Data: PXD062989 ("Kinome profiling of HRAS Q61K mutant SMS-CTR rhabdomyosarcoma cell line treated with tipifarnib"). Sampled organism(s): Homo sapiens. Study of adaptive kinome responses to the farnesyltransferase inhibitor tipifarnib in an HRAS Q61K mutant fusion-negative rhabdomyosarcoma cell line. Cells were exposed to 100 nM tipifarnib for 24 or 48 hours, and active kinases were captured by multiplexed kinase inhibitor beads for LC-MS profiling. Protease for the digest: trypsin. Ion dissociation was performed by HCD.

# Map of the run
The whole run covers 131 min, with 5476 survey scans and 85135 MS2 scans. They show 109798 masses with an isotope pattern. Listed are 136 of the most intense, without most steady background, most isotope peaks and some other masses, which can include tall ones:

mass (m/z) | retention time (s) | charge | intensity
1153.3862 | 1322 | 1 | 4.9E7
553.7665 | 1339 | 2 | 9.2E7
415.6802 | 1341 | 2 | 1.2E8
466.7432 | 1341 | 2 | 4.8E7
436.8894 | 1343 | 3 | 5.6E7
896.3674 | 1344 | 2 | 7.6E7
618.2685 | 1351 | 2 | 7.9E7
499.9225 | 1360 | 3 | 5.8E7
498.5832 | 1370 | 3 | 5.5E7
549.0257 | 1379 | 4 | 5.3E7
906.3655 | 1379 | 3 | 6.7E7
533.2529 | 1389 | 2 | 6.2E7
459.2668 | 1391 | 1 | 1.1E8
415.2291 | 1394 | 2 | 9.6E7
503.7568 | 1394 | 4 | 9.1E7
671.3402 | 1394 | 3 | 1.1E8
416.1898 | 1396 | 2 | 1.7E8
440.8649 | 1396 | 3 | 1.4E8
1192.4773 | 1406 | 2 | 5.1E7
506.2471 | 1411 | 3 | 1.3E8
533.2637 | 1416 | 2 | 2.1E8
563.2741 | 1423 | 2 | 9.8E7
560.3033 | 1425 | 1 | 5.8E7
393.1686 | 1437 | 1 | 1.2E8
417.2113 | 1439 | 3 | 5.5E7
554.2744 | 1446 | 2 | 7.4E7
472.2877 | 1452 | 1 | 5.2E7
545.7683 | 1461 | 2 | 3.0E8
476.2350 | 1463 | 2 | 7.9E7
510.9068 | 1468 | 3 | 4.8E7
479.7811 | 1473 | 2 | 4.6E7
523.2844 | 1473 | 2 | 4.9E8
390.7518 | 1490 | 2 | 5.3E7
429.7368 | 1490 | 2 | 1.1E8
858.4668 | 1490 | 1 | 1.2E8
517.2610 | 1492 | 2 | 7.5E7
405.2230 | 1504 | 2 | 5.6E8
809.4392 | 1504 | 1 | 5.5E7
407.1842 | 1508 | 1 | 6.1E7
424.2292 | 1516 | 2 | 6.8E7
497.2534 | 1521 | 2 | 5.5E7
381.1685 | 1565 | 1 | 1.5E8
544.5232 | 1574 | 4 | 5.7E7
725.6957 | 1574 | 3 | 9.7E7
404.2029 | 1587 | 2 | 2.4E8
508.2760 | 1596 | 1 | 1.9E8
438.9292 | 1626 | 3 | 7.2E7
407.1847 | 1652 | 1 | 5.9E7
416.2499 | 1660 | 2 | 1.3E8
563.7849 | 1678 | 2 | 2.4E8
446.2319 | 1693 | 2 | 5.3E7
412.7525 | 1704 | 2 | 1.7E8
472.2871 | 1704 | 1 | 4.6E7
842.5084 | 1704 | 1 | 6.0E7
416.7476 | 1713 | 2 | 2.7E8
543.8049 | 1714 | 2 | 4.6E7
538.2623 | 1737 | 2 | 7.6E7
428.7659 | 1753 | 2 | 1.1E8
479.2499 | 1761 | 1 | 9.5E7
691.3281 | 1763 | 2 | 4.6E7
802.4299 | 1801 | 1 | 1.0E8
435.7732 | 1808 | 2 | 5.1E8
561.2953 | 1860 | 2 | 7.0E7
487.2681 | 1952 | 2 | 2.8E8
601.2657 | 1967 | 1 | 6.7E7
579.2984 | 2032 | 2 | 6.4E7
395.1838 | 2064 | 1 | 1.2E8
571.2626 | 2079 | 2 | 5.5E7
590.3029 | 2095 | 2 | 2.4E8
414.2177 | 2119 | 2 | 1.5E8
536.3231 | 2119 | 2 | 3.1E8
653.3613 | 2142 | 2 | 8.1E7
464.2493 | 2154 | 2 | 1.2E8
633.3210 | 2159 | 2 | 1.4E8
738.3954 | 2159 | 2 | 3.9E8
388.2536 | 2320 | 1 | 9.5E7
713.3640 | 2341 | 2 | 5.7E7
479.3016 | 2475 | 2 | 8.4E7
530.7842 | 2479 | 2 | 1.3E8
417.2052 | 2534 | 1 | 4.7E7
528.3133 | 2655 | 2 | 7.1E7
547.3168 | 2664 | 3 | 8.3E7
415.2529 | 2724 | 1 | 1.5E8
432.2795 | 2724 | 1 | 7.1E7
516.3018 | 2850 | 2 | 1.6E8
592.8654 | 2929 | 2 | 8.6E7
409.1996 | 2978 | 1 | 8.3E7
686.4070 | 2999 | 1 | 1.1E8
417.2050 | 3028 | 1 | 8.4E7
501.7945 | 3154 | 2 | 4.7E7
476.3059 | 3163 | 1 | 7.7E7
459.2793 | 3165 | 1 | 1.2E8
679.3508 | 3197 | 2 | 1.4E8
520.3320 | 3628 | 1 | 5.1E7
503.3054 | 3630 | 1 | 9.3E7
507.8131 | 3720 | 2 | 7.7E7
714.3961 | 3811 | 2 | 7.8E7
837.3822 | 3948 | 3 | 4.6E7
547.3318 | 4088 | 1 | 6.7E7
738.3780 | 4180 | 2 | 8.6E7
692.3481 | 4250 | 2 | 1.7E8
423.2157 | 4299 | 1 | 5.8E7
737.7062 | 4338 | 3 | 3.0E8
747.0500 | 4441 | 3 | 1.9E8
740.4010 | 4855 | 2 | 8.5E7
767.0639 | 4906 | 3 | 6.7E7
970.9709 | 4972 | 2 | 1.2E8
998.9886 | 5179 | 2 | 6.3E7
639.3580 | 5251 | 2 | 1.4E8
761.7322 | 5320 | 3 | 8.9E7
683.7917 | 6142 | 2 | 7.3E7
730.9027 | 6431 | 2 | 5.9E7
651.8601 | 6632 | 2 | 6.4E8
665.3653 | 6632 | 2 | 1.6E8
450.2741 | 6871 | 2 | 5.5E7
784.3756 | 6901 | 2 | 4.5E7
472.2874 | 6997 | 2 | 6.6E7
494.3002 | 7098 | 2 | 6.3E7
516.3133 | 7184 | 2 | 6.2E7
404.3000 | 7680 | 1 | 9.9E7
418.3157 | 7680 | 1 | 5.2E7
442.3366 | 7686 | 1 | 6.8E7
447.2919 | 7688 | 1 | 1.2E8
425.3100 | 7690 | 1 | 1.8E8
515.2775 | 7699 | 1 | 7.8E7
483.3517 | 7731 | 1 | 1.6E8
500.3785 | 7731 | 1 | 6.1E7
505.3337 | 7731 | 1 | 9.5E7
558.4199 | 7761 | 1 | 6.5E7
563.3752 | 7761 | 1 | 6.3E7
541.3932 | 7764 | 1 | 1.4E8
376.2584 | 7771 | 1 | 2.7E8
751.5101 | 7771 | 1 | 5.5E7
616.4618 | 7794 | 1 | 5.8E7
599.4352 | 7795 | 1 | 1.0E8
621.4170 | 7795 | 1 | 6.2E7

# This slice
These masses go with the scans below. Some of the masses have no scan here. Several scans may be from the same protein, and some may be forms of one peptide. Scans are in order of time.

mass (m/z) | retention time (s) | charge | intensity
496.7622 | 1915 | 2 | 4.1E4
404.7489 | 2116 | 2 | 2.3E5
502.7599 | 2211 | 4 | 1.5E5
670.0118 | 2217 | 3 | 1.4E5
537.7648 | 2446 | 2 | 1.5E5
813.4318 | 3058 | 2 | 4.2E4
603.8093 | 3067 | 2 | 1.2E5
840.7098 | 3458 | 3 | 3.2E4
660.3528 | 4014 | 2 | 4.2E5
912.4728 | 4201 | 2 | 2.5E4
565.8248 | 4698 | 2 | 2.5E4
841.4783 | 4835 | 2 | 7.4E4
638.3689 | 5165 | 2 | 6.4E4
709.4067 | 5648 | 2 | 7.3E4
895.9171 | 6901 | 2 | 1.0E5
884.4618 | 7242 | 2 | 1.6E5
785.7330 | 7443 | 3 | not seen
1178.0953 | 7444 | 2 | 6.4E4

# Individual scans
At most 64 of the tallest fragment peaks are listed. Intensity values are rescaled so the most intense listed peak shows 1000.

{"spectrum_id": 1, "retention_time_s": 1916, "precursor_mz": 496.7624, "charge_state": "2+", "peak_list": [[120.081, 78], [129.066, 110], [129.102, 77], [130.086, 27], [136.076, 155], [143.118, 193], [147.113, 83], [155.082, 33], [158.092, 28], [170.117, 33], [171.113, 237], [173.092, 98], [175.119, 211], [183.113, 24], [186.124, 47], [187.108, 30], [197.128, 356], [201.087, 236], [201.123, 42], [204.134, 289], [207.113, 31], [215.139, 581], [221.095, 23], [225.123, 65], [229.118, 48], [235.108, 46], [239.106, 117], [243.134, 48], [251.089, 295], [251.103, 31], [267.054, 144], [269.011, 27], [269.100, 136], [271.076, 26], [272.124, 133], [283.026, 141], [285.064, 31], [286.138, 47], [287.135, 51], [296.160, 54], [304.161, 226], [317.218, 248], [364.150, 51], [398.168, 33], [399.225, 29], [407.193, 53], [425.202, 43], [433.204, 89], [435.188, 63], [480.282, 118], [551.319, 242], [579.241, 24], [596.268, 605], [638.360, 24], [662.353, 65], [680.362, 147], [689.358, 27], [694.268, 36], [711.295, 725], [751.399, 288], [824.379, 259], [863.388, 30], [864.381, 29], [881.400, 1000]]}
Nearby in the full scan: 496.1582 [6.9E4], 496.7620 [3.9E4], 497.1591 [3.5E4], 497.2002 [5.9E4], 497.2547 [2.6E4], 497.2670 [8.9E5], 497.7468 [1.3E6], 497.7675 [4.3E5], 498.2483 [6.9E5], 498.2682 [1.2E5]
What each peak is: nothing assigned
Ranked matches: no peptide assigned

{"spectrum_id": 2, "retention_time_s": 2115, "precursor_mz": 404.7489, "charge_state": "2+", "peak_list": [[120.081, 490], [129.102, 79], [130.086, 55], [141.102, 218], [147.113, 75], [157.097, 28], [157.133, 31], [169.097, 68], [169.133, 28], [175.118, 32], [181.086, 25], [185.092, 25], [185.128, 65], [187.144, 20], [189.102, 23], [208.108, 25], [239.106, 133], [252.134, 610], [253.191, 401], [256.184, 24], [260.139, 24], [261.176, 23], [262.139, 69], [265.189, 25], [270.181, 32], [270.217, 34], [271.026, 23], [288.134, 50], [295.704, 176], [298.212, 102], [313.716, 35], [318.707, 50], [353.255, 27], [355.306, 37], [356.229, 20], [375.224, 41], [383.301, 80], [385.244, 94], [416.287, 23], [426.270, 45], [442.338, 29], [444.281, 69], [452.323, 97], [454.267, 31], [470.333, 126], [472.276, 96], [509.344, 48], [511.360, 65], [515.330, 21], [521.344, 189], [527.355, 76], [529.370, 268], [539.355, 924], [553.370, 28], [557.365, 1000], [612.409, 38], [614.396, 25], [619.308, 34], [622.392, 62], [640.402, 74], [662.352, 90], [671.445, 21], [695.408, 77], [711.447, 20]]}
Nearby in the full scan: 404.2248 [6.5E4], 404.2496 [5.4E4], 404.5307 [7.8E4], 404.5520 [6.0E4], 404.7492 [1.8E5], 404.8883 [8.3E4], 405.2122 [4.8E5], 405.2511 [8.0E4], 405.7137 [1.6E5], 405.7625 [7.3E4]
What each peak is:
129.102 y1-H2O
130.086 y1-NH3
147.113 y1
252.134 b3
270.181 y5-H2O^2
452.323 y4-H2O
470.333 y4
539.355 y5-H2O
557.365 y5
Ranked matches:
1. PPGSLLPK, 90%
Protein: Acyl-CoA dehydrogenase family member 11 (ACAD11, Q709F0)

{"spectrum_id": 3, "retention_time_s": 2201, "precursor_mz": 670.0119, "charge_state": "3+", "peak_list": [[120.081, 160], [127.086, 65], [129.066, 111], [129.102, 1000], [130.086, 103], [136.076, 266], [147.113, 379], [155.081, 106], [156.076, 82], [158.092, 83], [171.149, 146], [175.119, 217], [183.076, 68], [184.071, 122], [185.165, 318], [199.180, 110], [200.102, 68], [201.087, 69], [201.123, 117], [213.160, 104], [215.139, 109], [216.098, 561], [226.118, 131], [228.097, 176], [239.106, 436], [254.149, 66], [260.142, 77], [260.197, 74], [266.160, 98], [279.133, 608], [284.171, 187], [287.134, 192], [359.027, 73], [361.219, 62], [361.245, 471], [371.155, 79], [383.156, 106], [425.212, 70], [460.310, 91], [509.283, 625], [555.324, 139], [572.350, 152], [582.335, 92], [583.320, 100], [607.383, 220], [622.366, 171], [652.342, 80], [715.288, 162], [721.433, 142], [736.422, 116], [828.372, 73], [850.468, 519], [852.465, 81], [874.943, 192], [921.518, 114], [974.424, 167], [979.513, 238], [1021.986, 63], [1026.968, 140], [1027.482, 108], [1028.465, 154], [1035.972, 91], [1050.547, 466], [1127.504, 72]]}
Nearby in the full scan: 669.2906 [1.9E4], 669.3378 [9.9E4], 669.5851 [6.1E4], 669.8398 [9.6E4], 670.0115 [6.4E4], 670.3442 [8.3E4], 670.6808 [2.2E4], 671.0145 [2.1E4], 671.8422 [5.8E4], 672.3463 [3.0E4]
What each peak is:
129.102 y1-H2O
130.086 y1-NH3
147.113 y1
226.118 int PGA
260.142 b2
266.160 y2-H2O
284.171 y2
287.134 int GATG
361.219 y6^2
509.283 y4
622.366 y5
721.433 y6
874.943 y17^2
921.518 y8
974.424 b10
Ranked matches:
1. MKPGATGESDLAEVLPQHK, 99%
Protein: Acyl-CoA dehydrogenase family member 11 (ACAD11, Q709F0)

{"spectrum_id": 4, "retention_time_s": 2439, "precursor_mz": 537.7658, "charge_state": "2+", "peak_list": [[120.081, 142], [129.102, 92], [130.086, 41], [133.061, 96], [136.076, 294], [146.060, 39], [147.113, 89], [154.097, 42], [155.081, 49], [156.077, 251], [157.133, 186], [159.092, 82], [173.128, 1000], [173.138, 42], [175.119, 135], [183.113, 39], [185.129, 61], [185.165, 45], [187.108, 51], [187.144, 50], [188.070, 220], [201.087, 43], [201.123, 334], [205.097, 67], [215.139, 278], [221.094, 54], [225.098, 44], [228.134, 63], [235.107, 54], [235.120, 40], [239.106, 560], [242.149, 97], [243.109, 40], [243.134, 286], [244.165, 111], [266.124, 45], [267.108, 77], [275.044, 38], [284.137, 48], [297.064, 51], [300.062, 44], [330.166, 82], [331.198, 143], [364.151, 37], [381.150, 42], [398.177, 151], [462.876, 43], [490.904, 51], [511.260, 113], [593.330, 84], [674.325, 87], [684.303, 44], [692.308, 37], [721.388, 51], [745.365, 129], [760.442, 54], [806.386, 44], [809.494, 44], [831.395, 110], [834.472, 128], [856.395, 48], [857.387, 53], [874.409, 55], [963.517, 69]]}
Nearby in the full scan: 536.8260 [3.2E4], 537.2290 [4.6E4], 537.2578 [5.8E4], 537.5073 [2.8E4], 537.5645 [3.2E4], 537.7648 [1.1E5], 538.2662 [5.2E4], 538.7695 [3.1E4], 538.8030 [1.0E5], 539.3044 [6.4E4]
What each peak is:
136.076 imm. Y
156.077 y1
173.128 a2
183.113 b2-H2O
201.123 b2
266.124 y2-H2O
267.108 y2-NH3
284.137 y2
330.166 b3
364.151 int EAY
381.150 y3-NH3
398.177 y3
511.260 y4
674.325 y5
745.365 y6
856.395 y7-H2O
857.387 y7-NH3
874.409 y7
Ranked matches:
1. SLEAYLNQH, 99%
Protein: Acyl-CoA dehydrogenase family member 11 (ACAD11, Q709F0)

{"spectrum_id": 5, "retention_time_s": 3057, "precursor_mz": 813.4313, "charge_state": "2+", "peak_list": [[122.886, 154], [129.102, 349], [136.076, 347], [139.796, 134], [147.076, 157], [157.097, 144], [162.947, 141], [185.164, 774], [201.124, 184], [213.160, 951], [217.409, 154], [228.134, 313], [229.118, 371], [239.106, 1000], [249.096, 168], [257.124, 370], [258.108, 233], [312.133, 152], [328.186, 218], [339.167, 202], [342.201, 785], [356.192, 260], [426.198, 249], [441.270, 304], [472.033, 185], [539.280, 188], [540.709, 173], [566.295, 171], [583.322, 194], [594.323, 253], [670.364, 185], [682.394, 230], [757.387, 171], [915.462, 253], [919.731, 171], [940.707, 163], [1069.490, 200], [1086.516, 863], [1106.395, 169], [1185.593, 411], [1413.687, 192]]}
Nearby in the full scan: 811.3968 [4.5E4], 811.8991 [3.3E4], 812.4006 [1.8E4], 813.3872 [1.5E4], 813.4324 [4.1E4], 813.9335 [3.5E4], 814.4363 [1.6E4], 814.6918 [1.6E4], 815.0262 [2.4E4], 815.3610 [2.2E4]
What each peak is:
129.102 y1-H2O
136.076 imm. Y
157.097 int VG
185.164 a2
201.124 int VE-CO
213.160 b2
228.134 int QV
229.118 int VE
328.186 int VEV
342.201 b3
441.270 b4
594.323 y5
757.387 y6
915.462 y8
1069.490 y10-NH3
1086.516 y10
1185.593 y11
1413.687 y13
Ranked matches:
1. LVEVVGNGTYGQVYK, 99%
Protein: Mitogen-activated protein kinase kinase kinase kinase 4 (MAP4K4, O95819) (or a close relative)

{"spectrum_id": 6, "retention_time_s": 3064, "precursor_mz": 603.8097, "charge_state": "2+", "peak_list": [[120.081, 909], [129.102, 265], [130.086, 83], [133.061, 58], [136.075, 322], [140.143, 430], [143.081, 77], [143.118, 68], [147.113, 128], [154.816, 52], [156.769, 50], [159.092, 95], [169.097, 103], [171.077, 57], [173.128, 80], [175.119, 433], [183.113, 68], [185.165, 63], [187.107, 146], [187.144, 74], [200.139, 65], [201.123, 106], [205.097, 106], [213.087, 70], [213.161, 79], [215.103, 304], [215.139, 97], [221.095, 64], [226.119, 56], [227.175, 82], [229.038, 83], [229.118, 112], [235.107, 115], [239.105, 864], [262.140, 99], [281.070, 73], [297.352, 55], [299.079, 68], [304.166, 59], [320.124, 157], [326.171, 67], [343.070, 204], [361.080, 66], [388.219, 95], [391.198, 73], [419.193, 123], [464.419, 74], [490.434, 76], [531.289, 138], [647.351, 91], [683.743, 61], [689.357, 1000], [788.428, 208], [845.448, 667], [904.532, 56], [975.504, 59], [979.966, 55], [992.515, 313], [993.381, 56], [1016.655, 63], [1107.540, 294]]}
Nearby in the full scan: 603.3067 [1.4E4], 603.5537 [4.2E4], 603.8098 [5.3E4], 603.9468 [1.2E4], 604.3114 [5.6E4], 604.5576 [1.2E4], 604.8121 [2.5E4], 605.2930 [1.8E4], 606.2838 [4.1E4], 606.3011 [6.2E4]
What each peak is:
120.081 imm. F
175.119 y1
187.107 a2
201.123 int LD-CO
205.097 int FG
215.103 b2
229.118 int LD
304.166 int FGV
320.124 int DFG
391.198 a4
419.193 b4
531.289 y4
689.357 y6
788.428 y7
845.448 y8
992.515 y9
1107.540 y10
Ranked matches:
1. VDFGVSAQLDR, 99%
Protein: Mitogen-activated protein kinase kinase kinase kinase 4 (MAP4K4, O95819) (or a close relative)

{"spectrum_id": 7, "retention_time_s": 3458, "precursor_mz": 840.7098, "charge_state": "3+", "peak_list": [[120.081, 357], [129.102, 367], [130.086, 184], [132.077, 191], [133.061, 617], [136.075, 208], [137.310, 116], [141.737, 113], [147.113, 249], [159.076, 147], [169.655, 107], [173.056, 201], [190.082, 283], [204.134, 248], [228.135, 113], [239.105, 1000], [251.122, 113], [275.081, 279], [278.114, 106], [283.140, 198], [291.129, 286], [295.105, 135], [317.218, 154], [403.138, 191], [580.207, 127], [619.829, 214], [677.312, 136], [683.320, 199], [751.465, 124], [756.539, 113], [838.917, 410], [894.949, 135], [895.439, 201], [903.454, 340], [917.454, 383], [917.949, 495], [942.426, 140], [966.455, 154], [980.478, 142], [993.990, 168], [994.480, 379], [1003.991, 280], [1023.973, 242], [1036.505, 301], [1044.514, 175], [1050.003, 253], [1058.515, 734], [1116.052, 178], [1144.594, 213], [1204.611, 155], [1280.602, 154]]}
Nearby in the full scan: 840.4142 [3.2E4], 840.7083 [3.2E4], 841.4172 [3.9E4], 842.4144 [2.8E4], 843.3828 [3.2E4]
What each peak is:
129.102 y1-H2O
130.086 y1-NH3
136.075 imm. Y
147.113 y1
275.081 b2
403.138 b3
677.312 y6
838.917 y14^2
917.949 y16^2
966.455 y17-H2O^2
1023.973 y18^2
Ranked matches:
1. NC(+57.02)QAPDTGNMEVLHLYGSEEQK, 85%
2. other, 15%
Protein: Acyl-CoA dehydrogenase family member 11 (ACAD11, Q709F0)

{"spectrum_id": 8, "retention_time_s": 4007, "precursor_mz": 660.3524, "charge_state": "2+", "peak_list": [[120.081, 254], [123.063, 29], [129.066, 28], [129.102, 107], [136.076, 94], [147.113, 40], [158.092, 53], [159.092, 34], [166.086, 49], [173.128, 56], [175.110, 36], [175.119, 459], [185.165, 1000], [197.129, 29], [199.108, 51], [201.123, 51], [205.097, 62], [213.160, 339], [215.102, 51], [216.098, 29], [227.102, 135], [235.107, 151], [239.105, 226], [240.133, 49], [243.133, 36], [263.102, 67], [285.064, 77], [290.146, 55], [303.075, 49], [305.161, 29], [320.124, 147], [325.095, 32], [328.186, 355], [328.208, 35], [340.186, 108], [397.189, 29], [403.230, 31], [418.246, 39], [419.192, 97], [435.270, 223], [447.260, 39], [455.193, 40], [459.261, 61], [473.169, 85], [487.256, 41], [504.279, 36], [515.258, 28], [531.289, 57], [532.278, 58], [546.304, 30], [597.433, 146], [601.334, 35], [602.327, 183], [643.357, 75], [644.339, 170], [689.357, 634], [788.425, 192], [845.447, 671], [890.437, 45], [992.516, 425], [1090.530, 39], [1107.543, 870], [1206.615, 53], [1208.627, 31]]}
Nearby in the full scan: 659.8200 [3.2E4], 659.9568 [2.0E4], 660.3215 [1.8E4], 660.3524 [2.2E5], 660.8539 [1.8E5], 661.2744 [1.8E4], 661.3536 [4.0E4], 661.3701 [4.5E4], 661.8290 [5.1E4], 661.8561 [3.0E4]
Against scan 6, the neutral mass is about 113.09 Da heavier. The peaks in common include scan 6's y1, y4, y6, y7, y8, y9 and y10. Shifted by that mass: scan 6's b2 to 328.186 (b3 here), b4 to 532.278 (b5 here).
What each peak is:
120.081 imm. F
158.092 y1-NH3
175.119 y1
185.165 a2
205.097 int FG
213.160 b2
215.102 int VD
235.107 int DF-CO
263.102 int DF
290.146 y2
320.124 int DFG
328.186 b3
403.230 y3
419.192 int VDFG
504.279 a5
531.289 y4
532.278 b5
602.327 y5
689.357 y6
788.425 y7
845.447 y8
992.516 y9
1107.543 y10
1206.615 y11
Ranked matches:
1. LVDFGVSAQLDR, 99%
Protein: Mitogen-activated protein kinase kinase kinase kinase 4 (MAP4K4, O95819) (or a close relative)

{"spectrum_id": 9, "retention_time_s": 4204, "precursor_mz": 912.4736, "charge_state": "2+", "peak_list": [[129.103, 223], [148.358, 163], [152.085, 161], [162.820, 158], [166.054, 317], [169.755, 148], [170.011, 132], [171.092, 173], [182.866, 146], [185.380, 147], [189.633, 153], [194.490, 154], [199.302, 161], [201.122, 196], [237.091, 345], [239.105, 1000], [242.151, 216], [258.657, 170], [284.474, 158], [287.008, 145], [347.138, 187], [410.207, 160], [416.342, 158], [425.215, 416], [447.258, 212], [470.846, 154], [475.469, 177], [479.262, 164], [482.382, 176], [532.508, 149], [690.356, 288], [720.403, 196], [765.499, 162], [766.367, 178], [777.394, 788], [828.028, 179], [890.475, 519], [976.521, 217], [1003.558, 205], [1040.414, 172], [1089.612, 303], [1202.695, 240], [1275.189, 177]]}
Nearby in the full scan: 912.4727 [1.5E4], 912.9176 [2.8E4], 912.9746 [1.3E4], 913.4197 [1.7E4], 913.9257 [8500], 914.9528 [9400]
What each peak is:
166.054 y1
237.091 y2
347.138 y3-H2O
479.262 b4
720.403 b6
976.521 b8
1089.612 b9
1202.695 b10
Ranked matches:
1. HLEVLQQQLLQEQAM(+15.99), 99%
Protein: Mitogen-activated protein kinase kinase kinase kinase 4 (MAP4K4, O95819)

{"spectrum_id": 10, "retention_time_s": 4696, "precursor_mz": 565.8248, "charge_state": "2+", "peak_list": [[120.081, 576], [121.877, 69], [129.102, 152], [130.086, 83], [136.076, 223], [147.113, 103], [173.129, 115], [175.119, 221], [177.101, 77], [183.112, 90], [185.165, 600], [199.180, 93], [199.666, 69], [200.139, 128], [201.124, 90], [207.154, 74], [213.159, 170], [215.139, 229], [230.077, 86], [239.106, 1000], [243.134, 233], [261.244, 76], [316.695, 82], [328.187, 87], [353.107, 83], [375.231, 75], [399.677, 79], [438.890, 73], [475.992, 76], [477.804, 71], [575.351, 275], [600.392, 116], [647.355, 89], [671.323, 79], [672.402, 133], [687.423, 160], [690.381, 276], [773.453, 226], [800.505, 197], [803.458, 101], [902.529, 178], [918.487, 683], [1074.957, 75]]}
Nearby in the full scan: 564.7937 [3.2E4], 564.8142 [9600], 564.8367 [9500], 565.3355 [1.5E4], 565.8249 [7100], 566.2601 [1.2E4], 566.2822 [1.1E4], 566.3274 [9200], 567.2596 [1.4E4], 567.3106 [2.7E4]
What each peak is:
175.119 y1
185.165 a2
213.159 b2
328.187 b3
375.231 y3
575.351 y5
690.381 y6
803.458 y7
918.487 y8
Ranked matches:
1. LVDIDLSSLR, 99%
Protein: Mitogen-activated protein kinase kinase kinase kinase 4 (MAP4K4, O95819)

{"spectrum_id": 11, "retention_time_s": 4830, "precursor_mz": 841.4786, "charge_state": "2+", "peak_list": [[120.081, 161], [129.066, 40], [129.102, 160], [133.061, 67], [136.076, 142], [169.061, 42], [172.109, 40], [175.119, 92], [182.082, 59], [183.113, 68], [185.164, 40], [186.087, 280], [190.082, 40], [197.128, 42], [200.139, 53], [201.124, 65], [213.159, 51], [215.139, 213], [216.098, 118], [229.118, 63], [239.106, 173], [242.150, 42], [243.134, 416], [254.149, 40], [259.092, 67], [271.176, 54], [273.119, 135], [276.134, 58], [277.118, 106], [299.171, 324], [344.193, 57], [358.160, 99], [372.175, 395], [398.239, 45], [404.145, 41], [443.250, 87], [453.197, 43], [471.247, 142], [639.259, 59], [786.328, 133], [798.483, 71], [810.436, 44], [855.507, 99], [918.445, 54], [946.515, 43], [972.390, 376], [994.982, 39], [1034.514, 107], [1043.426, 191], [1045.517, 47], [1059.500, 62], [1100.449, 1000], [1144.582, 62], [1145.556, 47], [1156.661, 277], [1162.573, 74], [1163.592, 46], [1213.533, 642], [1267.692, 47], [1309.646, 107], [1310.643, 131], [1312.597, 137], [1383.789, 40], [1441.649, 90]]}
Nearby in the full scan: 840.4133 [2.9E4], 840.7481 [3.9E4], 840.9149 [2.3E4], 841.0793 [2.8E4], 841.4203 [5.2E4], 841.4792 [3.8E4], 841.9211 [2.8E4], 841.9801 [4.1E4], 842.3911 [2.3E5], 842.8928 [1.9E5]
What each peak is:
129.102 y1-H2O
169.061 b2-NH3
186.087 b2
271.176 a3
299.171 b3
398.239 b4
946.515 y9
1156.661 y11
1267.692 y12-NH3
1383.789 y13
Ranked matches:
1. ANIVQPLAETGLQLSK, 55%
2. other, 45%
Protein: Acyl-CoA dehydrogenase family member 11 (ACAD11, Q709F0), if the peptide is right

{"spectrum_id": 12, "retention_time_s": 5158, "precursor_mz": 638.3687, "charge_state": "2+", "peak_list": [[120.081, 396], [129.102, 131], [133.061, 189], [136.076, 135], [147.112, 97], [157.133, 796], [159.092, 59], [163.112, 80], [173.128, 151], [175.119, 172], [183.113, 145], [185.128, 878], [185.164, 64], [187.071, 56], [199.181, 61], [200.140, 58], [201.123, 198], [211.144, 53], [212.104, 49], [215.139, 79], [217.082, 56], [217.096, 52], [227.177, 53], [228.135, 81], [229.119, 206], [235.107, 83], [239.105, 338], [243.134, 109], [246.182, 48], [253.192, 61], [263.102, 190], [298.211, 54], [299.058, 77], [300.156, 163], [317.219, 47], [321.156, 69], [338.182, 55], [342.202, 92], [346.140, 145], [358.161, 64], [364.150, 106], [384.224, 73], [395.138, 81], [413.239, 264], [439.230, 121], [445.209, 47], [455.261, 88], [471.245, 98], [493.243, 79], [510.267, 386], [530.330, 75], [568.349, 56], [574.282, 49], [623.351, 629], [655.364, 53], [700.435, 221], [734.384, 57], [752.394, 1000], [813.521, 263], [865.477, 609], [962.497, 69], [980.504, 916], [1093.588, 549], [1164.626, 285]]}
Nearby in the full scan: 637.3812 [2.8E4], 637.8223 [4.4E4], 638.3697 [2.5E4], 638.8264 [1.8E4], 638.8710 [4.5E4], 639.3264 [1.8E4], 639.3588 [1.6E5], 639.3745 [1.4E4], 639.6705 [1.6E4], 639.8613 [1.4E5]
What each peak is:
120.081 imm. F
129.102 y1-H2O
147.112 y1
235.107 a2
246.182 y2
263.102 b2
317.219 y3
346.140 b3-H2O
364.150 b3
445.209 b4-H2O
530.330 y5
700.435 y7
813.521 y8
Ranked matches:
1. FDTVLGINVAVK, 90%
Protein: Mitogen-activated protein kinase 9 (MAPK9, P45984)

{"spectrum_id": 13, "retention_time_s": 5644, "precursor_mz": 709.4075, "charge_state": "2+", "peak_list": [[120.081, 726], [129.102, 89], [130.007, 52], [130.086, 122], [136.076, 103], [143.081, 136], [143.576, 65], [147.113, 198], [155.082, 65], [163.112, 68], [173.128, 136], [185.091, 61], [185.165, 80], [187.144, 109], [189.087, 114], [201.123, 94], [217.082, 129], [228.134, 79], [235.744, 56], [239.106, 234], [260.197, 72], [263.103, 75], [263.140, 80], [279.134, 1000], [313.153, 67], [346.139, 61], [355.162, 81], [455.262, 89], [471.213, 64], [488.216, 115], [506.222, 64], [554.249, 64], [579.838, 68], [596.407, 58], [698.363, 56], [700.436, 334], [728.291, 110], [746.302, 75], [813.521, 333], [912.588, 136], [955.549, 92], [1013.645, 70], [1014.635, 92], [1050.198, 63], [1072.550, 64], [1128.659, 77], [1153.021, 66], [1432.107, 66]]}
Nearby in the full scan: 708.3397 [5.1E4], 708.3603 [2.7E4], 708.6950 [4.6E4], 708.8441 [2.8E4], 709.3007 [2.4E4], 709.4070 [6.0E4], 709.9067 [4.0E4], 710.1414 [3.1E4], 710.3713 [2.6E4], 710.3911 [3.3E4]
Compared with scan 12, this peptide measures about 142.08 Da heavier. Recurring here: scan 12's y1, y7 and y8. Shifted by that mass: scan 12's b3 to 506.222 (b5 here).
What each peak is:
120.081 imm. F
129.102 y1-H2O
130.086 y1-NH3
143.081 b2
147.113 y1
488.216 b5-H2O
506.222 b5
700.436 y7
813.521 y8
912.588 y9
1013.645 y10
1128.659 y11
Ranked matches:
1. AAFDTVLGINVAVK, 99%
Protein: Mitogen-activated protein kinase 9 (MAPK9, P45984)

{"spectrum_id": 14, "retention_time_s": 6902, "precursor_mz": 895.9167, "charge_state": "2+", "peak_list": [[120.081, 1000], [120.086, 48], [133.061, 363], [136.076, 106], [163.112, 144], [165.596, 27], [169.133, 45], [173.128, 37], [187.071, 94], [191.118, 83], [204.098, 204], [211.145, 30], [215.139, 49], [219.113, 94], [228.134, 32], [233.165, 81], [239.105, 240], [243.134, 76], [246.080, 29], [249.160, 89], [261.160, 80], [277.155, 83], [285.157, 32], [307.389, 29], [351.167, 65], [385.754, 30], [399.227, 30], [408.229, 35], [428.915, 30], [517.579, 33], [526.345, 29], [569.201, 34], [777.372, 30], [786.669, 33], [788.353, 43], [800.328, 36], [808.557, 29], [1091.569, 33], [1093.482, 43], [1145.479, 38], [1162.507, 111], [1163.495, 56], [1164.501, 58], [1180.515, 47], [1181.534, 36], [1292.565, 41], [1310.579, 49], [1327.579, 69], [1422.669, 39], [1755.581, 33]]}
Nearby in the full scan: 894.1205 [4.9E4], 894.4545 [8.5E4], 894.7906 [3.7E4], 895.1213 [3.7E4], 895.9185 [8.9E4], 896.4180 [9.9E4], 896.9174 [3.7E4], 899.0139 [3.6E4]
What each peak is:
120.081 imm. F
133.061 y1
136.076 imm. Y
187.071 y2-NH3
191.118 int FA-CO
204.098 y2
219.113 int FA
233.165 int FL-CO
249.160 a2
261.160 int FL
277.155 b2
285.157 int LGN
351.167 y3
408.229 int FLF
1093.482 b10
1162.507 b11-H2O
1163.495 b11-NH3
1164.501 b11-NH3+i
1180.515 b11
1327.579 b12
Ranked matches:
1. YLLGNNSSEDSFLFAN, 90%
Protein: Acyl-CoA dehydrogenase family member 11 (ACAD11, Q709F0)

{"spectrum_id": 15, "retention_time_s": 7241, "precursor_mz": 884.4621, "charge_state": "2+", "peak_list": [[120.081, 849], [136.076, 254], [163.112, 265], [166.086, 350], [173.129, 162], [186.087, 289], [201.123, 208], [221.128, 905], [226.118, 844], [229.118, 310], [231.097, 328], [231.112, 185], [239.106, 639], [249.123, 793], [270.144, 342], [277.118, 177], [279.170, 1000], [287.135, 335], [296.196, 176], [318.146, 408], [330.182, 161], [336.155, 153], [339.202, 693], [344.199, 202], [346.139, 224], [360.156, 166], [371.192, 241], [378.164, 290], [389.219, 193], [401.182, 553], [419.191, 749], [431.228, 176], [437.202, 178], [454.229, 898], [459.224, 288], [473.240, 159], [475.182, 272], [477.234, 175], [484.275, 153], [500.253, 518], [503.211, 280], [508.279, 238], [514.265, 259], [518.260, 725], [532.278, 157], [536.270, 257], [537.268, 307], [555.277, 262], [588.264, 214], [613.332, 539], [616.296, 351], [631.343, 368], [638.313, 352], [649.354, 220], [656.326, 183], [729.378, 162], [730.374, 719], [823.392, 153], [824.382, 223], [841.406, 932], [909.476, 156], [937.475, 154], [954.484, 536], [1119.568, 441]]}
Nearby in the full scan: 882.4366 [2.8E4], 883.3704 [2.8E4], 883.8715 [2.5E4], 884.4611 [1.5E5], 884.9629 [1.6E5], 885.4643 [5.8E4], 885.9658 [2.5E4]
What each peak is:
120.081 imm. F
166.086 y1
221.128 a2
231.112 b2-H2O
249.123 b2
279.170 y2
287.135 int TGQ
318.146 b3-H2O
336.155 b3
339.202 int LPQ
389.219 y3-H2O
419.191 b4-H2O
437.202 b4
454.229 int PQID
508.279 a5
518.260 b5-H2O
536.270 b5
555.277 int PQIDT
631.343 b6-H2O
649.354 b6
656.326 int PQIDTT
1119.568 y10
Ranked matches:
1. TFSTVLPQIDTTGQLF, 90%
Protein: Acyl-CoA dehydrogenase family member 11 (ACAD11, Q709F0)

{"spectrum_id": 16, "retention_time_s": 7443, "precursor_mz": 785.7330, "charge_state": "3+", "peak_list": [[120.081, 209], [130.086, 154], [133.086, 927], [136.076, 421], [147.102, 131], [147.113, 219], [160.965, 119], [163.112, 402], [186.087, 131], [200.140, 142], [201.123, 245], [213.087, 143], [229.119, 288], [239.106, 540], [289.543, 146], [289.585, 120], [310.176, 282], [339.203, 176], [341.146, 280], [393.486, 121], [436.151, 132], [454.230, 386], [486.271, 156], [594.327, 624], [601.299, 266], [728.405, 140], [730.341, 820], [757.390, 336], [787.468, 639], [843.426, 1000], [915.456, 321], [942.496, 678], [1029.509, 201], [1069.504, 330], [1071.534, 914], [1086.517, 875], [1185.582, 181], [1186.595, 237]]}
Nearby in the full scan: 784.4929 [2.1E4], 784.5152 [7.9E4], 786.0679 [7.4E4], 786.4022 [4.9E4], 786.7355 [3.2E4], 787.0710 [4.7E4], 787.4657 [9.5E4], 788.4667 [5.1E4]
Against scan 5, the neutral mass is about 729.33 Da heavier. The peaks in common include scan 5's y5, y6, y8, y10 and y11. Shifted by that mass: scan 5's b2 to 942.496 (b9 here), b3 to 1071.534 (b10 here).
What each peak is:
120.081 imm. F
130.086 y1-NH3
136.076 imm. Y
147.113 y1
186.087 int GQ
201.123 int VE-CO
213.087 b2
229.119 int VE
310.176 y2
339.203 int PAGI
341.146 b4
454.230 b5
486.271 int PAGIF
594.327 y5
601.299 b6
730.341 b7
757.390 y6
843.426 b8
915.456 y8
942.496 b9
1029.509 y9
1069.504 y10-NH3
1071.534 b10
1086.517 y10
1185.582 y11
1186.595 y11+i
Ranked matches:
1. DPAGIFELVEVVGNGTYGQVYK, 99%
Protein: Mitogen-activated protein kinase kinase kinase kinase 4 (MAP4K4, O95819) (or a close relative)

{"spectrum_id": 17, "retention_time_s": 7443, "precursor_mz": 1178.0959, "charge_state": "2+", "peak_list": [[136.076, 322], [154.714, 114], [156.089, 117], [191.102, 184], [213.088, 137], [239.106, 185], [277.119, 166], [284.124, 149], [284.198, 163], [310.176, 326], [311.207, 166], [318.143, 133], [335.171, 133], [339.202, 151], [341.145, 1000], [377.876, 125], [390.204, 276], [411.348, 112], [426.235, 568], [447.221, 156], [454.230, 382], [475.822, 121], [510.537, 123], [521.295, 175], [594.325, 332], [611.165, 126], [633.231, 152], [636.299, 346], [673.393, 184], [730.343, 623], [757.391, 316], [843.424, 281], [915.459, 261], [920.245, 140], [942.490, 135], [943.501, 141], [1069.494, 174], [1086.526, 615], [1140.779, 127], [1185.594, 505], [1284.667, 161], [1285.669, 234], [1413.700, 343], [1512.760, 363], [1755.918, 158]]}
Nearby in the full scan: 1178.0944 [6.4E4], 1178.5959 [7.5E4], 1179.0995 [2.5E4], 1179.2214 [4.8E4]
The same neutral mass as scan 16, in a different charge state and at about the same time. Shared peaks include that scan's b8, b9, y2, y5, y6, y8, y10 and y11.
What each peak is:
136.076 imm. Y
213.088 b2
277.119 int FE
284.124 b3
310.176 y2
339.202 int PAGI
341.145 b4
390.204 int IFE
426.235 a5
447.221 int GIFE
454.230 b5
594.325 y5
730.343 b7
757.391 y6
843.424 b8
915.459 y8
942.490 b9
943.501 b9+i
1069.494 y10-NH3
1086.526 y10
1185.594 y11
1284.667 y12
1285.669 y12+i
1413.700 y13
1512.760 y14
Ranked matches:
1. DPAGIFELVEVVGNGTYGQVYK, 99%
Protein: Mitogen-activated protein kinase kinase kinase kinase 4 (MAP4K4, O95819) (or a close relative)

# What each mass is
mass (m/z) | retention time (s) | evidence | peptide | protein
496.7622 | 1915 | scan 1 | no label | -
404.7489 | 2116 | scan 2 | PPGSLLPK | ACAD11
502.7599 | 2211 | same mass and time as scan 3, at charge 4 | MKPGATGESDLAEVLPQHK | ACAD11
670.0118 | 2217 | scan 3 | MKPGATGESDLAEVLPQHK | ACAD11
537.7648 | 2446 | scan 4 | SLEAYLNQH | ACAD11
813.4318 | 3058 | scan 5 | LVEVVGNGTYGQVYK | MAP4K4 (or a close relative)
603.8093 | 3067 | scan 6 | VDFGVSAQLDR | MAP4K4 (or a close relative)
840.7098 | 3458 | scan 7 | NC(+57.02)QAPDTGNMEVLHLYGSEEQK | ACAD11
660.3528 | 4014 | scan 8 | LVDFGVSAQLDR | MAP4K4 (or a close relative)
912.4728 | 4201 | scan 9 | HLEVLQQQLLQEQAM(+15.99) | MAP4K4
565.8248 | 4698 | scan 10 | LVDIDLSSLR | MAP4K4
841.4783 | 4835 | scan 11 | ANIVQPLAETGLQLSK (uncertain) | ACAD11, if the peptide is right
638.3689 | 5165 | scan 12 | FDTVLGINVAVK | MAPK9
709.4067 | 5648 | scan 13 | AAFDTVLGINVAVK | MAPK9
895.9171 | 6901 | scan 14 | YLLGNNSSEDSFLFAN | ACAD11
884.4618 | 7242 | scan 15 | TFSTVLPQIDTTGQLF | ACAD11
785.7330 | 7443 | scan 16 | DPAGIFELVEVVGNGTYGQVYK | MAP4K4 (or a close relative)
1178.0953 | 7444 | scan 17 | DPAGIFELVEVVGNGTYGQVYK | MAP4K4 (or a close relative)

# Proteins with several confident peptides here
- Scans 2, 3, 4, 7, 14 and 15: 6 peptides of Acyl-CoA dehydrogenase family member 11 (ACAD11, Q709F0). These scans cover residues 1-19, 24-32, 73-80, 327-342, 358-373 and 467-488 of its 780 residues. Scan 11 may belong here too.
- Scans 5, 6, 8, 9, 10, 16 and 17: 6 peptides of Mitogen-activated protein kinase kinase kinase kinase 4 (MAP4K4, O95819). These scans cover residues 10-41, 169-180 and 478-492 of its 1239 residues. 4 of the peptides could also come from a close relative.
- Scans 12 and 13: 2 peptides of Mitogen-activated protein kinase 9 (MAPK9, P45984). These scans cover residues 42-55 of its 424 residues.